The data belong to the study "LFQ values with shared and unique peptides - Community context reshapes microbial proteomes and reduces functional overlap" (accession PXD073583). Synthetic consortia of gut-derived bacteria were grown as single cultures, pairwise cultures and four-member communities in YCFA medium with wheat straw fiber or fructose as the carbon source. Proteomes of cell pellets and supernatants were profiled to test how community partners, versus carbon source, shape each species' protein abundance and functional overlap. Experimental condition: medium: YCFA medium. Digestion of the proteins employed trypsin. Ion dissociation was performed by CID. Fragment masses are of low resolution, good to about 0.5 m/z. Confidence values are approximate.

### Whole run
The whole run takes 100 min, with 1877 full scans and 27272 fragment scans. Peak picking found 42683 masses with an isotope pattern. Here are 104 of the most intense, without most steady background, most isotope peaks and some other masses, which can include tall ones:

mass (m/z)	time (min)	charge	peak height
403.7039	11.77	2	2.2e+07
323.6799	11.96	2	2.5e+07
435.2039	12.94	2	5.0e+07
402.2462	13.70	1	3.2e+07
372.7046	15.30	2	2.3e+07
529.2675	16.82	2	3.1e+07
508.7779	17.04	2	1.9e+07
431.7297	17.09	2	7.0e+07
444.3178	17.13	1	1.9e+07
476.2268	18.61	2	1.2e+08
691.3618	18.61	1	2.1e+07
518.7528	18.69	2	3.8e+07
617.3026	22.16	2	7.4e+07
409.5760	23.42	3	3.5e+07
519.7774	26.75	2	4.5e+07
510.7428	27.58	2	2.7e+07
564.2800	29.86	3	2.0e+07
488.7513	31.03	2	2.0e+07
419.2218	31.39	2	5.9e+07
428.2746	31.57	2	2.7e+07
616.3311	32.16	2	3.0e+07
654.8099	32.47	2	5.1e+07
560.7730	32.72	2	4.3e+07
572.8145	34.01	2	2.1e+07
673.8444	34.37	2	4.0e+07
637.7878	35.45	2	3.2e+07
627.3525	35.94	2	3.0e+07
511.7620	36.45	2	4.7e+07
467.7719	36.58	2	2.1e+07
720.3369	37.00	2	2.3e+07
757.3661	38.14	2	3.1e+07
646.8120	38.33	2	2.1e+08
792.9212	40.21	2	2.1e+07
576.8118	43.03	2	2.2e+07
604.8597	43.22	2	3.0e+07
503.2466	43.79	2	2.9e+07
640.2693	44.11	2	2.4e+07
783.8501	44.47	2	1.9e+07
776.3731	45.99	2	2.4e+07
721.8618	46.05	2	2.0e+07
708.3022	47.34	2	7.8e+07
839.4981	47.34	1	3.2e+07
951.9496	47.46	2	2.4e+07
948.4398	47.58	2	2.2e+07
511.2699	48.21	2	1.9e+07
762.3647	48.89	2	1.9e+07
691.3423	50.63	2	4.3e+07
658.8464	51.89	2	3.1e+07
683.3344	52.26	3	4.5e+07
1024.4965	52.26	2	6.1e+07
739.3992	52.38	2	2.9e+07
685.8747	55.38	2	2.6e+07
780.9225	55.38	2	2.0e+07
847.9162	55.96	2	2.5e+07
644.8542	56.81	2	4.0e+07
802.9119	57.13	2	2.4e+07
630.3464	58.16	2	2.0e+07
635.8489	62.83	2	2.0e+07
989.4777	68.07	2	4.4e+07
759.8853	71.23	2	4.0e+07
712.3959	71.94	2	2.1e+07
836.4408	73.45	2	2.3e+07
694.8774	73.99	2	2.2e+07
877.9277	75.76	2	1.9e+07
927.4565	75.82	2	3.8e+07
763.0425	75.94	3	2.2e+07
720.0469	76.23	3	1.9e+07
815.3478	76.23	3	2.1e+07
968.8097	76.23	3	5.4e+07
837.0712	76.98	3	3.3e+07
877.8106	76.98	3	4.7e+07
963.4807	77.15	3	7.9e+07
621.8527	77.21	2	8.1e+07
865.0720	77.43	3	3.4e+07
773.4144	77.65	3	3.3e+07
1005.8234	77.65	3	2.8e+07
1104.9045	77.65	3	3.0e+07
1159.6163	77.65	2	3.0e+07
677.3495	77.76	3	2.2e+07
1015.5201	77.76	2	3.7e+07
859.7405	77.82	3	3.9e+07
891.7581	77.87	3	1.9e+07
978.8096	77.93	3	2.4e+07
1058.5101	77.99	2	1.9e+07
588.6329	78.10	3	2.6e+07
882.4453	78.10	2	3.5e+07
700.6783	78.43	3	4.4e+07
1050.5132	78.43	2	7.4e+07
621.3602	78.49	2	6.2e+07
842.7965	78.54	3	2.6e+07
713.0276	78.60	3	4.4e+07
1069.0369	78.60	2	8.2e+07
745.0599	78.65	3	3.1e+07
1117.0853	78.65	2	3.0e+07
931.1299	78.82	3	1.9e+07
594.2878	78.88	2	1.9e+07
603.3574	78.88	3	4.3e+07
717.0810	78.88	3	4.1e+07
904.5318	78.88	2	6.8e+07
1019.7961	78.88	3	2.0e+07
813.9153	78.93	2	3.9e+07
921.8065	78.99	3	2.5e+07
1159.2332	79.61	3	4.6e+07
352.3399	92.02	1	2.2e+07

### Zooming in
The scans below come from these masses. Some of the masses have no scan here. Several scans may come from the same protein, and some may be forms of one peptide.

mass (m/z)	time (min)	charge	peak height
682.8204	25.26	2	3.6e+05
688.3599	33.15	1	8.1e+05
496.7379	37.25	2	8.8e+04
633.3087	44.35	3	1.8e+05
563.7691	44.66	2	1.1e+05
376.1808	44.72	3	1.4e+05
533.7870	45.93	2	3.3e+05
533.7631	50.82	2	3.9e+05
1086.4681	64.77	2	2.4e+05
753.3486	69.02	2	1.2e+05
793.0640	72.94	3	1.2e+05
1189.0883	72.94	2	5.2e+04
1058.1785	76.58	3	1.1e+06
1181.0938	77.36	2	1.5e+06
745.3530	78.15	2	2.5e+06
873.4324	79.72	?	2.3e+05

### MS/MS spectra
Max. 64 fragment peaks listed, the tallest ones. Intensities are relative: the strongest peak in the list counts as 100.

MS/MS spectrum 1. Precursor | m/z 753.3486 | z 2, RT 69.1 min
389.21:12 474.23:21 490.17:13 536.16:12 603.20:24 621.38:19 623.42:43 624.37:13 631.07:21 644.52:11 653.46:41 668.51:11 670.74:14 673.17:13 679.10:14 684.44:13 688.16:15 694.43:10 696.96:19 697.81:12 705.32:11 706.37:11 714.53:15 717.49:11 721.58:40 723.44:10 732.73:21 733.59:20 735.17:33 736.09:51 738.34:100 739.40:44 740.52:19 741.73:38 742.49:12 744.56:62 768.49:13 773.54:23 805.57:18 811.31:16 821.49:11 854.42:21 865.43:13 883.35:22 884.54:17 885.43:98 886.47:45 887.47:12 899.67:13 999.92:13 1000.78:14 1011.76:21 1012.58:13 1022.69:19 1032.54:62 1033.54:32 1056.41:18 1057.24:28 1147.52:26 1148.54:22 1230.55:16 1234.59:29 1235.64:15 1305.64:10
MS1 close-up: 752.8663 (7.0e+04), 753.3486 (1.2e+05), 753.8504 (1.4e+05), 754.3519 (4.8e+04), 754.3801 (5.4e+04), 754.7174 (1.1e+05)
Rank 1: LSASDFFDSM[Oxidation]ITR
Reliability: 0.99
Other candidates: none
Source protein: Oligoendopeptidase, M3 family (SAMN02745229_00297, A0A1M5QFM5, Butyrivibrio fibrisolvens)
Assigned peaks:
  389.21 y3 +ITR
  536.16 y4 +M[Oxidation]
  623.42 y5 +S
  738.34 y6 +D
  885.43 y7 +F
  1032.54 y8 +F
  1147.52 y9 +D
  1234.59 y10 +S
  1305.64 y11 +A
  653.46 y11++
  696.96 y12++ +S
  474.23 b5
  621.38 b6 +F
  768.49 b7 +F
  883.35 b8 +D
  1230.55 b11 +SM[Oxidation]I
  603.20 b6-H2O
  865.43 b8-H2O
  744.56 precursor-H2O++
  624.37 y5 isotope
  739.40 y6 isotope
  886.47 y7 isotope
  1033.54 y8 isotope
  1148.54 y9 isotope
  1235.64 y10 isotope

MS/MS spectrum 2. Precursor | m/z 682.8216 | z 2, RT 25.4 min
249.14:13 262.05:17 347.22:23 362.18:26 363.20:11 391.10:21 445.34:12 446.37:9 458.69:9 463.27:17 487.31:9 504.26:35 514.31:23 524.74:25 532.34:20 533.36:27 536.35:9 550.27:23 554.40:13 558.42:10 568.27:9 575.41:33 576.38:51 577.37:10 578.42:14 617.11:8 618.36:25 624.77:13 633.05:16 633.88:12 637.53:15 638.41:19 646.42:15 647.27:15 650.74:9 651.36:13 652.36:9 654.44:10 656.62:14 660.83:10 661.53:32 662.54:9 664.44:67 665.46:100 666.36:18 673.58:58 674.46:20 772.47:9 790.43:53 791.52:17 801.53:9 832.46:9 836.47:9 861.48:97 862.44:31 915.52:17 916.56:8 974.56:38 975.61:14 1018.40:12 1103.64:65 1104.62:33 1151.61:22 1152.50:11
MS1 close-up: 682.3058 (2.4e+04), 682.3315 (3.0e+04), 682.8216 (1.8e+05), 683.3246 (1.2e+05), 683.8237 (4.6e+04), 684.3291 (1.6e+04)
Rank 1: NM[Oxidation]ELAEQSVAEK
Reliability: 0.99
Other candidates: none
Source protein: Oligoendopeptidase, M3 family (SAMN02745229_00297, A0A1M5QFM5, Butyrivibrio fibrisolvens)
Assigned peaks:
  347.22 y3 +AEK
  533.36 y5 +SV
  661.53 y6 +Q
  790.43 y7 +E
  861.48 y8 +A
  974.56 y9 +L
  1103.64 y10 +E
  262.05 b2 +NM[Oxidation]
  391.10 b3 +E
  504.26 b4 +L
  575.41 b5 +A
  832.46 b7 +EQ
  1018.40 b9 +SV
  772.47 y7-H2O
  487.31 b4-NH3
  673.58 precursor-H2O++
  662.54 y6 isotope
  791.52 y7 isotope
  862.44 y8 isotope
  975.61 y9 isotope
  1104.62 y10 isotope

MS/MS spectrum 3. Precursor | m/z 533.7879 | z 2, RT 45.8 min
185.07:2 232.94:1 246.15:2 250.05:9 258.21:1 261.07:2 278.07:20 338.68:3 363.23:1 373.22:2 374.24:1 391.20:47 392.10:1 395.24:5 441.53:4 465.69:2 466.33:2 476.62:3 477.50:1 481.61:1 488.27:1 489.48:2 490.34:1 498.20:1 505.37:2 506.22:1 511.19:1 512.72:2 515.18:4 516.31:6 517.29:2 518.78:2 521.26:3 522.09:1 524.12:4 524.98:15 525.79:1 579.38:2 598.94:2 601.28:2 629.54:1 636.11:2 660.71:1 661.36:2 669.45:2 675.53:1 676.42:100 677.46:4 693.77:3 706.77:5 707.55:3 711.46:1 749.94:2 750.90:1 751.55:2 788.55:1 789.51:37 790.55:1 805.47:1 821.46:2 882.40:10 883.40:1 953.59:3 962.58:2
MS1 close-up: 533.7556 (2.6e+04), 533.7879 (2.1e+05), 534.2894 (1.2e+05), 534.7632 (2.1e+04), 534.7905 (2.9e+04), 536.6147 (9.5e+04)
Rank 1: NYLPLGYAR
Reliability: 0.99
Other candidates: none
Source protein: Oligoendopeptidase, M3 family (SAMN02745229_00297, A0A1M5QFM5, Butyrivibrio fibrisolvens)
Assigned peaks:
  466.33 y4
  676.42 y6 +PL
  338.68 y6++
  789.51 y7 +L
  395.24 y7++
  278.07 b2 +NY
  391.20 b3 +L
  373.22 b3-H2O
  250.05 a2
  524.98 precursor-H2O++
  392.10 b3 isotope
  677.46 y6 isotope
  790.55 y7 isotope

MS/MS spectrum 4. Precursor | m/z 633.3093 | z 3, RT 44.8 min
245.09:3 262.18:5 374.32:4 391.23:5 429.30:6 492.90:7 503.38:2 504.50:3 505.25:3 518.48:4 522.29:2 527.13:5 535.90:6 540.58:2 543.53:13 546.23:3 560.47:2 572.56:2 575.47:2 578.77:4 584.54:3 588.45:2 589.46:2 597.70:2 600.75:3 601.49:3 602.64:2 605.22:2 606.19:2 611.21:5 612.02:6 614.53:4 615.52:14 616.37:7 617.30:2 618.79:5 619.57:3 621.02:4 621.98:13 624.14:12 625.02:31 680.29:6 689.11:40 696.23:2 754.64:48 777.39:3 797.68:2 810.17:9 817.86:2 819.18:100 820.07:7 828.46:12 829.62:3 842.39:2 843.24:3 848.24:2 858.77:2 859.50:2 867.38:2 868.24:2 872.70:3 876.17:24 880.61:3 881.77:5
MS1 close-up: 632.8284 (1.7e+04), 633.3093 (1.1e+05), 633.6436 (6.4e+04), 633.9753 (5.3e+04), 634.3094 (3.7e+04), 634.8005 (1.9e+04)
Rank 1: FNEMQYTRPDIEQVK
Reliability: 0.99
Other candidates: none
Source protein: Oligoendopeptidase, M3 family (SAMN02745229_00297, A0A1M5QFM5, Butyrivibrio fibrisolvens)
Assigned peaks:
  374.32 y3 +QVK
  828.46 y7
  492.90 y8++ +R
  543.53 y9++ +T
  625.02 y10++ +Y
  689.11 y11++ +Q
  754.64 y12++ +M
  819.18 y13++ +E
  876.17 y14++ +N
  262.18 b2 +FN
  391.23 b3 +E
  535.90 b8++
  810.17 y13-H2O++
  829.62 y7 isotope

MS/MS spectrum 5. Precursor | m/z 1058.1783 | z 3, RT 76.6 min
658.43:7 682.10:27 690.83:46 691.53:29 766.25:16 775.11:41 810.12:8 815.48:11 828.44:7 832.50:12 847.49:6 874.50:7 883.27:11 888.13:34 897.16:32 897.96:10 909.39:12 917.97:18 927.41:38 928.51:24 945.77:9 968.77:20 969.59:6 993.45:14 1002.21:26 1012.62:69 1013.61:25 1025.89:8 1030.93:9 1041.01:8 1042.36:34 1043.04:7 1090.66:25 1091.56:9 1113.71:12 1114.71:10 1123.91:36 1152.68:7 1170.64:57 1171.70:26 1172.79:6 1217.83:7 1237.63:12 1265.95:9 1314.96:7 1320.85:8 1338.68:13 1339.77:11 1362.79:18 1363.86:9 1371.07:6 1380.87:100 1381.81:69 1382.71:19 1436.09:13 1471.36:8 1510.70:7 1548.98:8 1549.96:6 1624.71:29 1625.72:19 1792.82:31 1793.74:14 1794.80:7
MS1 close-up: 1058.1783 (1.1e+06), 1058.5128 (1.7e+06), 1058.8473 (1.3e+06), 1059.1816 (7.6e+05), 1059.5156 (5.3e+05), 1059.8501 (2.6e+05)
Rank 1: LHFEDEGVYFTN[Deamidated]GNPAPIGTPEQILEAGR
Reliability: 0.65
Other candidates: LHFEDEGVYFTNGN[Deamidated]PAPIGTPEQILEAGR (prob. 0.30)
Source protein: Oligoendopeptidase, M3 family (SAMN02745229_00297, A0A1M5QFM5, Butyrivibrio fibrisolvens)
Assigned peaks, assuming the first:
  658.43 y6
  1012.62 y9 +PEQ
  1113.71 y10 +T
  1170.64 y11 +G
  1380.87 y13 +PI
  690.83 y13++
  1548.98 y15 +PA
  775.11 y15++
  917.97 y18++ +N[Deamidated]GN
  968.77 y19++ +T
  1042.36 y20++ +F
  1123.91 y21++ +Y
  828.44 b7
  927.41 b8 +V
  1090.66 b9 +Y
  1237.63 b10 +F
  1338.68 b11 +T
  1510.70 b13 +N[Deamidated]G
  1624.71 b14 +N
  1792.82 b16 +PA
  897.16 b16++
  945.77 b17++ +P
  1002.21 b18++ +I
  1030.93 b19++ +G
  1371.07 b25++
  1436.09 b26++ +E
  1471.36 b27++ +A
  1152.68 y11-H2O
  888.13 b16-H2O++
  993.45 b18-NH3++ or b18-H2O++
  1362.79 y13-H2O or b25-NH3++
  928.51 b8 isotope
  1013.61 y9 isotope
  1091.56 b9 isotope
  1114.71 y10 isotope
  1171.70 y11 isotope
  1339.77 b11 isotope
  1381.81 y13 isotope
  1549.96 y15 isotope
  1625.72 b14 isotope
  1793.74 b16 isotope

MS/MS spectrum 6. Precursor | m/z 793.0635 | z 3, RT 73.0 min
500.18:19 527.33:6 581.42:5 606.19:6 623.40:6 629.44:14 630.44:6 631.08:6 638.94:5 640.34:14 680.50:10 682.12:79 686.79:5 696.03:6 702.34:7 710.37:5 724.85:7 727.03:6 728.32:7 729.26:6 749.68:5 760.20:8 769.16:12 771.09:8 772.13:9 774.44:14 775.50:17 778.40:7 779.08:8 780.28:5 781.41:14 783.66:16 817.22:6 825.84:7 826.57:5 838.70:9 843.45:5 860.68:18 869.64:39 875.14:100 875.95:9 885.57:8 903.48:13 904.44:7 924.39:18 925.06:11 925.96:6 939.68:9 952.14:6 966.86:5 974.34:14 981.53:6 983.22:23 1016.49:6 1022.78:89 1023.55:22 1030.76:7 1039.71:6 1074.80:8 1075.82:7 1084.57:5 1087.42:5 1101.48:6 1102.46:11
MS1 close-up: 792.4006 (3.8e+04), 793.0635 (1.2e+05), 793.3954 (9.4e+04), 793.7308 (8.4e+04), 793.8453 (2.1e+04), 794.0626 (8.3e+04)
Rank 1: GEILNLSLM[Oxidation]NPYLNSSDPEVR
Reliability: 0.99
Other candidates: none
Source protein: Oligoendopeptidase, M3 family (SAMN02745229_00297, A0A1M5QFM5, Butyrivibrio fibrisolvens)
Assigned peaks:
  500.18 y4
  702.34 y6 +SD
  903.48 y8 +NS
  1016.49 y9 +L
  638.94 y11++ +PY
  769.16 y13++ +M[Oxidation]N
  825.84 y14++ +L
  869.64 y15++ +S
  983.22 y17++ +NL
  1039.71 y18++ +L
  527.33 b5
  640.34 b6 +L
  1101.48 b10
  838.70 b15++
  939.68 b17++ +SD
  1102.46 b20++ +PEV
  710.37 b7-NH3
  904.44 y8 isotope

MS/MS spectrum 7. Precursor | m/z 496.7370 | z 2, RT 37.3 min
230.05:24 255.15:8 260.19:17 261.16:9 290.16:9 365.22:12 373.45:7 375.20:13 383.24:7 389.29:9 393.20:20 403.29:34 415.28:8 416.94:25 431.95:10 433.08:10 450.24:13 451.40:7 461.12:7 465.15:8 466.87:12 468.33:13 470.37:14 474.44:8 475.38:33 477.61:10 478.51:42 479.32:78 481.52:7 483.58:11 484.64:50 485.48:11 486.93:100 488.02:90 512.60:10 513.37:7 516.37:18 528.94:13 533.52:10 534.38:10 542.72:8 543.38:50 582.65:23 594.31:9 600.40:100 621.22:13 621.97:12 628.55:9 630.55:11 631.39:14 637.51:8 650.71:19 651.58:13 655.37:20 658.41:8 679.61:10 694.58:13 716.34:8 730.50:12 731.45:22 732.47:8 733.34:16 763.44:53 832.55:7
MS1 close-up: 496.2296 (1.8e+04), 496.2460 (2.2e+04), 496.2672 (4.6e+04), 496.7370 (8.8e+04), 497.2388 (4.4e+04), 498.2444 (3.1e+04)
Rank 1: NN[Deamidated]YGPADLK
Reliability: 0.70
Other candidates: N[Deamidated]NYGPADLK (prob. 0.25)
Source protein: Oligoendopeptidase, M3 family (SAMN02745229_00297, A0A1M5QFM5, Butyrivibrio fibrisolvens)
Assigned peaks, assuming the first:
  260.19 y2 +LK
  543.38 y5 +PAD
  600.40 y6 +G
  763.44 y7 +Y
  230.05 b2 +NN[Deamidated]
  393.20 b3 +Y
  450.24 b4 +G
  733.34 b7 +PAD
  716.34 b7-NH3
  365.22 a3
  375.20 b3-H2O or y3

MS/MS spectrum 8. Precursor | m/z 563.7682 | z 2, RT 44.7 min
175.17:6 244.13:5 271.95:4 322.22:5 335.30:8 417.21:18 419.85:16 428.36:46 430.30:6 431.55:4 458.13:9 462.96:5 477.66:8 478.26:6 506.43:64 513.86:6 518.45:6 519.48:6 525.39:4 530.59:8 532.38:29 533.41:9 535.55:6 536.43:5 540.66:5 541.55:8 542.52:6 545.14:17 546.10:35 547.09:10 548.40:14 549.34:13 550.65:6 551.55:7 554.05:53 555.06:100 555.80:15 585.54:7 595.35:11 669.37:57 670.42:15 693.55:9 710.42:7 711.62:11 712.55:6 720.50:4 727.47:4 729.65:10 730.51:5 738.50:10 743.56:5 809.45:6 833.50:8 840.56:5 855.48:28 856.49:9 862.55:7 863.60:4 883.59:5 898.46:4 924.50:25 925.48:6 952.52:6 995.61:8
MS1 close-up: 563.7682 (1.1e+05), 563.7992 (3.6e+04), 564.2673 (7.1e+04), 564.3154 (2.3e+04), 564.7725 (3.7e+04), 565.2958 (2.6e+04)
Rank 1: N[Deamidated]GVWHDLER
Reliability: 0.98
Other candidates: none
Source protein: Oligoendopeptidase, M3 family (SAMN02745229_00297, A0A1M5QFM5, Butyrivibrio fibrisolvens)
Assigned peaks:
  175.17 y1 +R
  417.21 y3 +LE
  532.38 y4 +D
  669.37 y5 +H
  335.30 y5++
  855.48 y6 +W
  428.36 y6++
  477.66 y7++ +V
  506.43 y8++ +G
  458.13 b4
  595.35 b5 +H
  710.42 b6 +D
  952.52 b8 +LE
  244.13 a3
  430.30 a4
  924.50 a8
  555.06 precursor-H2O++
  533.41 y4 isotope
  670.42 y5 isotope
  856.49 y6 isotope

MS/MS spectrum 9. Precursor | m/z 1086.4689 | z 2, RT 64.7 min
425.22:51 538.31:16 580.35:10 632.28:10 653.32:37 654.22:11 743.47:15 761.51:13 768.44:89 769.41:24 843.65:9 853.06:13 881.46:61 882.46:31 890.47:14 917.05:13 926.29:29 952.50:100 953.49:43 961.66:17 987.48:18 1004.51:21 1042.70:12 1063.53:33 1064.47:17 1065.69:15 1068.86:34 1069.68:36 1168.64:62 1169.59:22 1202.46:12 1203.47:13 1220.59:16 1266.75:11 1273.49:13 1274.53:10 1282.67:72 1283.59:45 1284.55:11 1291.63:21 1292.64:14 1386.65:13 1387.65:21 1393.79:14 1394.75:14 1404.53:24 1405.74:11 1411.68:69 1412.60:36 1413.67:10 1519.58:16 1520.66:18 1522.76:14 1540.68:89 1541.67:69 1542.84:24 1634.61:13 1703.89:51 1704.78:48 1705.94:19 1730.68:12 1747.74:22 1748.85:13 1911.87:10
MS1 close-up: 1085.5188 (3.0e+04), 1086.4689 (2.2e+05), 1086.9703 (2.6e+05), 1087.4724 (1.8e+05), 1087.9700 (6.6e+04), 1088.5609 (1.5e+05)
Rank 1: YSAFYEENSEALDDIYDK
Reliability: 0.99
Other candidates: none
Source protein: Oligoendopeptidase, M3 family (SAMN02745229_00297, A0A1M5QFM5, Butyrivibrio fibrisolvens)
Assigned peaks:
  425.22 y3 +YDK
  538.31 y4 +I
  653.32 y5 +D
  768.44 y6 +D
  881.46 y7 +L
  952.50 y8 +A
  1168.64 y10 +SE
  1282.67 y11 +N
  1411.68 y12 +E
  1540.68 y13 +E
  1703.89 y14 +Y
  961.66 y16++ +AF
  632.28 b5
  890.47 b7 +EE
  1004.51 b8 +N
  1220.59 b10 +SE
  1291.63 b11 +A
  1404.53 b12 +L
  1519.58 b13 +D
  1634.61 b14 +D
  1747.74 b15 +I
  1522.76 y13-H2O
  917.05 y15-H2O++
  743.47 b6-H2O
  987.48 b8-NH3
  1202.46 b10-H2O
  1203.47 b10-NH3
  1273.49 b11-H2O
  1386.65 b12-H2O
  1387.65 b12-NH3
  1730.68 b15-NH3
  654.22 y5 isotope
  769.41 y6 isotope
  882.46 y7 isotope
  953.49 y8 isotope
  1169.59 y10 isotope
  1283.59 y11 isotope
  1292.64 b11 isotope
  1412.60 y12 isotope
  1520.66 b13 isotope
  1541.67 y13 isotope
  1704.78 y14 isotope
  1748.85 b15 isotope

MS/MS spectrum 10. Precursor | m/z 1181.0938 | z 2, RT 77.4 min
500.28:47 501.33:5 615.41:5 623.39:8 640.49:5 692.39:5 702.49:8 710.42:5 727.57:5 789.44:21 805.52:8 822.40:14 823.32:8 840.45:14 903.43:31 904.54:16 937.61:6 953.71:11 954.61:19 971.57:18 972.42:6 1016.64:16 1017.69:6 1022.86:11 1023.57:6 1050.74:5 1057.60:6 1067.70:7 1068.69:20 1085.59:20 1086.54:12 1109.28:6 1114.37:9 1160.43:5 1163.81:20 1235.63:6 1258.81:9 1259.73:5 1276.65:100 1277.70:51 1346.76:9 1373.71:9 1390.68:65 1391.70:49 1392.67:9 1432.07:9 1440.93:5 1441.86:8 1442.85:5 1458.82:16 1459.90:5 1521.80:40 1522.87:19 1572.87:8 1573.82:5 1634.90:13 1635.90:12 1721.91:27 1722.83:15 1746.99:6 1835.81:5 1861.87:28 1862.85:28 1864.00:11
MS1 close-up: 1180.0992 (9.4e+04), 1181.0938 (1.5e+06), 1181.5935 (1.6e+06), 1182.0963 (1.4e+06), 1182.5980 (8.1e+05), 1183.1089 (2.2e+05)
Against scan 6, the neutral mass is about 16.00 Da lighter. The peaks in common include scan 6's b6, y4, y6, y8 and y9. Shifted by that mass: scan 6's b10 to 1085.59.
Rank 1: GEILNLSLMNPYLNSSDPEVR
Reliability: 0.99
Other candidates: none
Source protein: Oligoendopeptidase, M3 family (SAMN02745229_00297, A0A1M5QFM5, Butyrivibrio fibrisolvens)
Assigned peaks:
  500.28 y4
  615.41 y5 +D
  702.49 y6 +S
  789.44 y7 +S
  903.43 y8 +N
  1016.64 y9 +L
  1276.65 y11 +PY
  1390.68 y12 +N
  1521.80 y13 +M
  1634.90 y14 +L
  1721.91 y15 +S
  640.49 b6
  727.57 b7 +S
  840.45 b8 +L
  971.57 b9 +M
  1085.59 b10 +N
  1458.82 b13 +PYL
  1572.87 b14 +N
  1746.99 b16 +SS
  1861.87 b17 +D
  1373.71 y12-NH3
  623.39 b6-NH3
  710.42 b7-NH3
  822.40 b8-H2O
  954.61 b9-NH3
  1067.70 b10-H2O
  1440.93 b13-H2O
  1441.86 b13-NH3
  1057.60 a10
  501.33 y4 isotope
  823.32 b8-H2O isotope
  904.54 y8 isotope
  972.42 b9 isotope
  1017.69 y9 isotope
  1086.54 b10 isotope
  1277.70 y11 isotope
  1391.70 y12 isotope
  1442.85 b13-NH3 isotope
  1459.90 b13 isotope
  1522.87 y13 isotope
  1573.82 b14 isotope
  1635.90 y14 isotope
  1722.83 y15 isotope
  1862.85 b17 isotope

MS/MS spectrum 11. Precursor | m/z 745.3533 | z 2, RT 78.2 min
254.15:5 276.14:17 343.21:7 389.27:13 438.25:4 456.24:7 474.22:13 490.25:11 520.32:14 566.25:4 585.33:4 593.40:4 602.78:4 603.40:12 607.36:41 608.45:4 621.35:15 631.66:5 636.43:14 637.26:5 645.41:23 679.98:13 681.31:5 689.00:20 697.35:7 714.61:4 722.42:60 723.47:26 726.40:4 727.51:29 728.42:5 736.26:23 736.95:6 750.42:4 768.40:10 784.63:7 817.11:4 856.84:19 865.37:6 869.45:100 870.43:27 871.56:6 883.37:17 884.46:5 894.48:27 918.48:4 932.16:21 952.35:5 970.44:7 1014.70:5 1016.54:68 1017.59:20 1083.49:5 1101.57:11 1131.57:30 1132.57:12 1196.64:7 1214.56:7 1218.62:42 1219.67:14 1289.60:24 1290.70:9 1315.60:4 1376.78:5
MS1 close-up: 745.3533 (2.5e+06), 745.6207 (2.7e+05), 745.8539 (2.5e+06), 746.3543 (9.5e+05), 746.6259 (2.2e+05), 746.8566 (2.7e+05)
Relative to scan 1, this peptide measures about 15.99 Da lighter. The peaks in common include that scan's b5, b6, b7, b8 and y3. Shifted by that mass: scan 1's b11 to 1214.56, y4 to 520.32, y5 to 607.36, y6 to 722.42, y7 to 869.45.
Rank 1: LSASDFFDSMITR
Reliability: 0.99
Other candidates: none
Source protein: Oligoendopeptidase, M3 family (SAMN02745229_00297, A0A1M5QFM5, Butyrivibrio fibrisolvens)
Assigned peaks:
  276.14 y2 +TR
  389.27 y3 +I
  520.32 y4 +M
  607.36 y5 +S
  722.42 y6 +D
  869.45 y7 +F
  1016.54 y8 +F
  1131.57 y9 +D
  566.25 y9++
  1218.62 y10 +S
  1289.60 y11 +A
  645.41 y11++
  1376.78 y12 +S
  689.00 y12++
  474.22 b5
  621.35 b6 +F
  768.40 b7 +F
  883.37 b8 +D
  970.44 b9 +S
  1101.57 b10 +M
  1214.56 b11 +I
  1315.60 b12 +T
  636.43 y11-H2O++
  679.98 y12-H2O++
  254.15 b3-H2O
  456.24 b5-H2O
  603.40 b6-H2O
  750.42 b7-H2O
  865.37 b8-H2O
  952.35 b9-H2O
  1083.49 b10-H2O
  1196.64 b11-H2O
  593.40 a6
  736.26 precursor-H2O++
  608.45 y5 isotope
  723.47 y6 isotope
  870.43 y7 isotope
  884.46 b8 isotope
  1017.59 y8 isotope
  1132.57 y9 isotope
  1219.67 y10 isotope
  1290.70 y11 isotope

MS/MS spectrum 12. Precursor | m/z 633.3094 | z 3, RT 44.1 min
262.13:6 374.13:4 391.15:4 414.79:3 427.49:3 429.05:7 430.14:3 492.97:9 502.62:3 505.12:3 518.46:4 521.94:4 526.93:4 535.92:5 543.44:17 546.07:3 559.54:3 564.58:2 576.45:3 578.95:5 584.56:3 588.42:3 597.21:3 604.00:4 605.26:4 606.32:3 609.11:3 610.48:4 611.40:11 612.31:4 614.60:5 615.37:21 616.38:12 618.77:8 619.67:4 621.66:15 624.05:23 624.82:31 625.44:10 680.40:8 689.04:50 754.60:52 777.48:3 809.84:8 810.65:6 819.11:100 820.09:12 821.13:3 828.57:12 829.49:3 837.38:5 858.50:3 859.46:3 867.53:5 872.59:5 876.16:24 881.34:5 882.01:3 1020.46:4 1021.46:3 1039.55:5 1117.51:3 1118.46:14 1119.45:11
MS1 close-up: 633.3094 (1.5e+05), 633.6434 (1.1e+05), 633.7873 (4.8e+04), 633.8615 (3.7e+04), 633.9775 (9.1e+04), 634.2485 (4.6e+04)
The same precursor as scan 4. Recurring here: that scan's y7, y8++, y9++, y10++, y11++, y12++, y13++ and y14++.
Rank 1: FNEMQYTRPDIEQVK
Reliability: 0.99
Other candidates: none
Source protein: Oligoendopeptidase, M3 family (SAMN02745229_00297, A0A1M5QFM5, Butyrivibrio fibrisolvens)
Assigned peaks:
  828.57 y7
  414.79 y7++
  492.97 y8++ +R
  543.44 y9++ +T
  624.82 y10++ +Y
  689.04 y11++ +Q
  754.60 y12++ +M
  819.11 y13++ +E
  876.16 y14++ +N
  262.13 b2 +FN
  391.15 b3 +E
  535.92 b8++
  829.49 y7 isotope

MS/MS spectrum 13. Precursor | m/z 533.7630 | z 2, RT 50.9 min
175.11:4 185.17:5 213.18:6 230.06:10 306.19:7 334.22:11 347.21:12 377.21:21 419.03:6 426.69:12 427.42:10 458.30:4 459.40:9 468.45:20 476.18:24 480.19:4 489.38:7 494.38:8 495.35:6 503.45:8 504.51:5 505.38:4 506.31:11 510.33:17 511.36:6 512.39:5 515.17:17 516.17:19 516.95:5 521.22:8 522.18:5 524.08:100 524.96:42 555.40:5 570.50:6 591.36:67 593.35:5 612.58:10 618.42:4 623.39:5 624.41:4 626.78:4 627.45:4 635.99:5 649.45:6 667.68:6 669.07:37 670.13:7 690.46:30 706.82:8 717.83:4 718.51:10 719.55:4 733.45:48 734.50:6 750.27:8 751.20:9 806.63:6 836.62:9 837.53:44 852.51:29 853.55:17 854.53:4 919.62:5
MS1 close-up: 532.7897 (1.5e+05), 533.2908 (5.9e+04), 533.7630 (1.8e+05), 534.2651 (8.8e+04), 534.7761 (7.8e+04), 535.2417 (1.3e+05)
Rank 1: NDFVPFAEK
Reliability: 0.85
Other candidates: none
Source protein: Oligoendopeptidase, M3 family (SAMN02745229_00297, A0A1M5QFM5, Butyrivibrio fibrisolvens)
Assigned peaks:
  347.21 y3 +AEK
  494.38 y4 +F
  591.36 y5 +P
  690.46 y6 +V
  837.53 y7 +F
  230.06 b2 +ND
  377.21 b3 +F
  476.18 b4 +V
  213.18 b2-NH3
  458.30 b4-H2O

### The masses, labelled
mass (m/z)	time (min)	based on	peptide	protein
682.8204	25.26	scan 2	NM[Oxidation]ELAEQSVAEK	Oligoendopeptidase, M3 family (A0A1M5QFM5)
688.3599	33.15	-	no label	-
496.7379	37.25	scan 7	NN[Deamidated]YGPADLK (site uncertain)	Oligoendopeptidase, M3 family (A0A1M5QFM5)
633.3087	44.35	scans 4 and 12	FNEMQYTRPDIEQVK	Oligoendopeptidase, M3 family (A0A1M5QFM5)
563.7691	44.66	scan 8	N[Deamidated]GVWHDLER	Oligoendopeptidase, M3 family (A0A1M5QFM5)
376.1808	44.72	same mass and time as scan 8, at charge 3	N[Deamidated]GVWHDLER	Oligoendopeptidase, M3 family (A0A1M5QFM5)
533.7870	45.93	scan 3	NYLPLGYAR	Oligoendopeptidase, M3 family (A0A1M5QFM5)
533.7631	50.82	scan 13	NDFVPFAEK	Oligoendopeptidase, M3 family (A0A1M5QFM5)
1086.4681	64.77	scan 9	YSAFYEENSEALDDIYDK	Oligoendopeptidase, M3 family (A0A1M5QFM5)
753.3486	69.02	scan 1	LSASDFFDSM[Oxidation]ITR	Oligoendopeptidase, M3 family (A0A1M5QFM5)
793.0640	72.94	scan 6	GEILNLSLM[Oxidation]NPYLNSSDPEVR	Oligoendopeptidase, M3 family (A0A1M5QFM5)
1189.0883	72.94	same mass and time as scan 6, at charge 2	GEILNLSLM[Oxidation]NPYLNSSDPEVR	Oligoendopeptidase, M3 family (A0A1M5QFM5)
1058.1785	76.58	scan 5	LHFEDEGVYFTN[Deamidated]GNPAPIGTPEQILEAGR (site uncertain)	Oligoendopeptidase, M3 family (A0A1M5QFM5)
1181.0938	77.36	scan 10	GEILNLSLMNPYLNSSDPEVR	Oligoendopeptidase, M3 family (A0A1M5QFM5)
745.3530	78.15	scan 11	LSASDFFDSMITR	Oligoendopeptidase, M3 family (A0A1M5QFM5)
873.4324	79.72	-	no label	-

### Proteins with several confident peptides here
- Scans 1, 2, 3, 4, 5, 6, 7, 8, 9, 10, 11, 12 and 13: 10 peptides of Oligoendopeptidase, M3 family (SAMN02745229_00297, A0A1M5QFM5, Butyrivibrio fibrisolvens). These scans cover residues 3-17, 115-126, 154-174, 181-198, 214-222, 226-234, 242-250, 264-292, 446-454 and 521-533 of its 558 residues.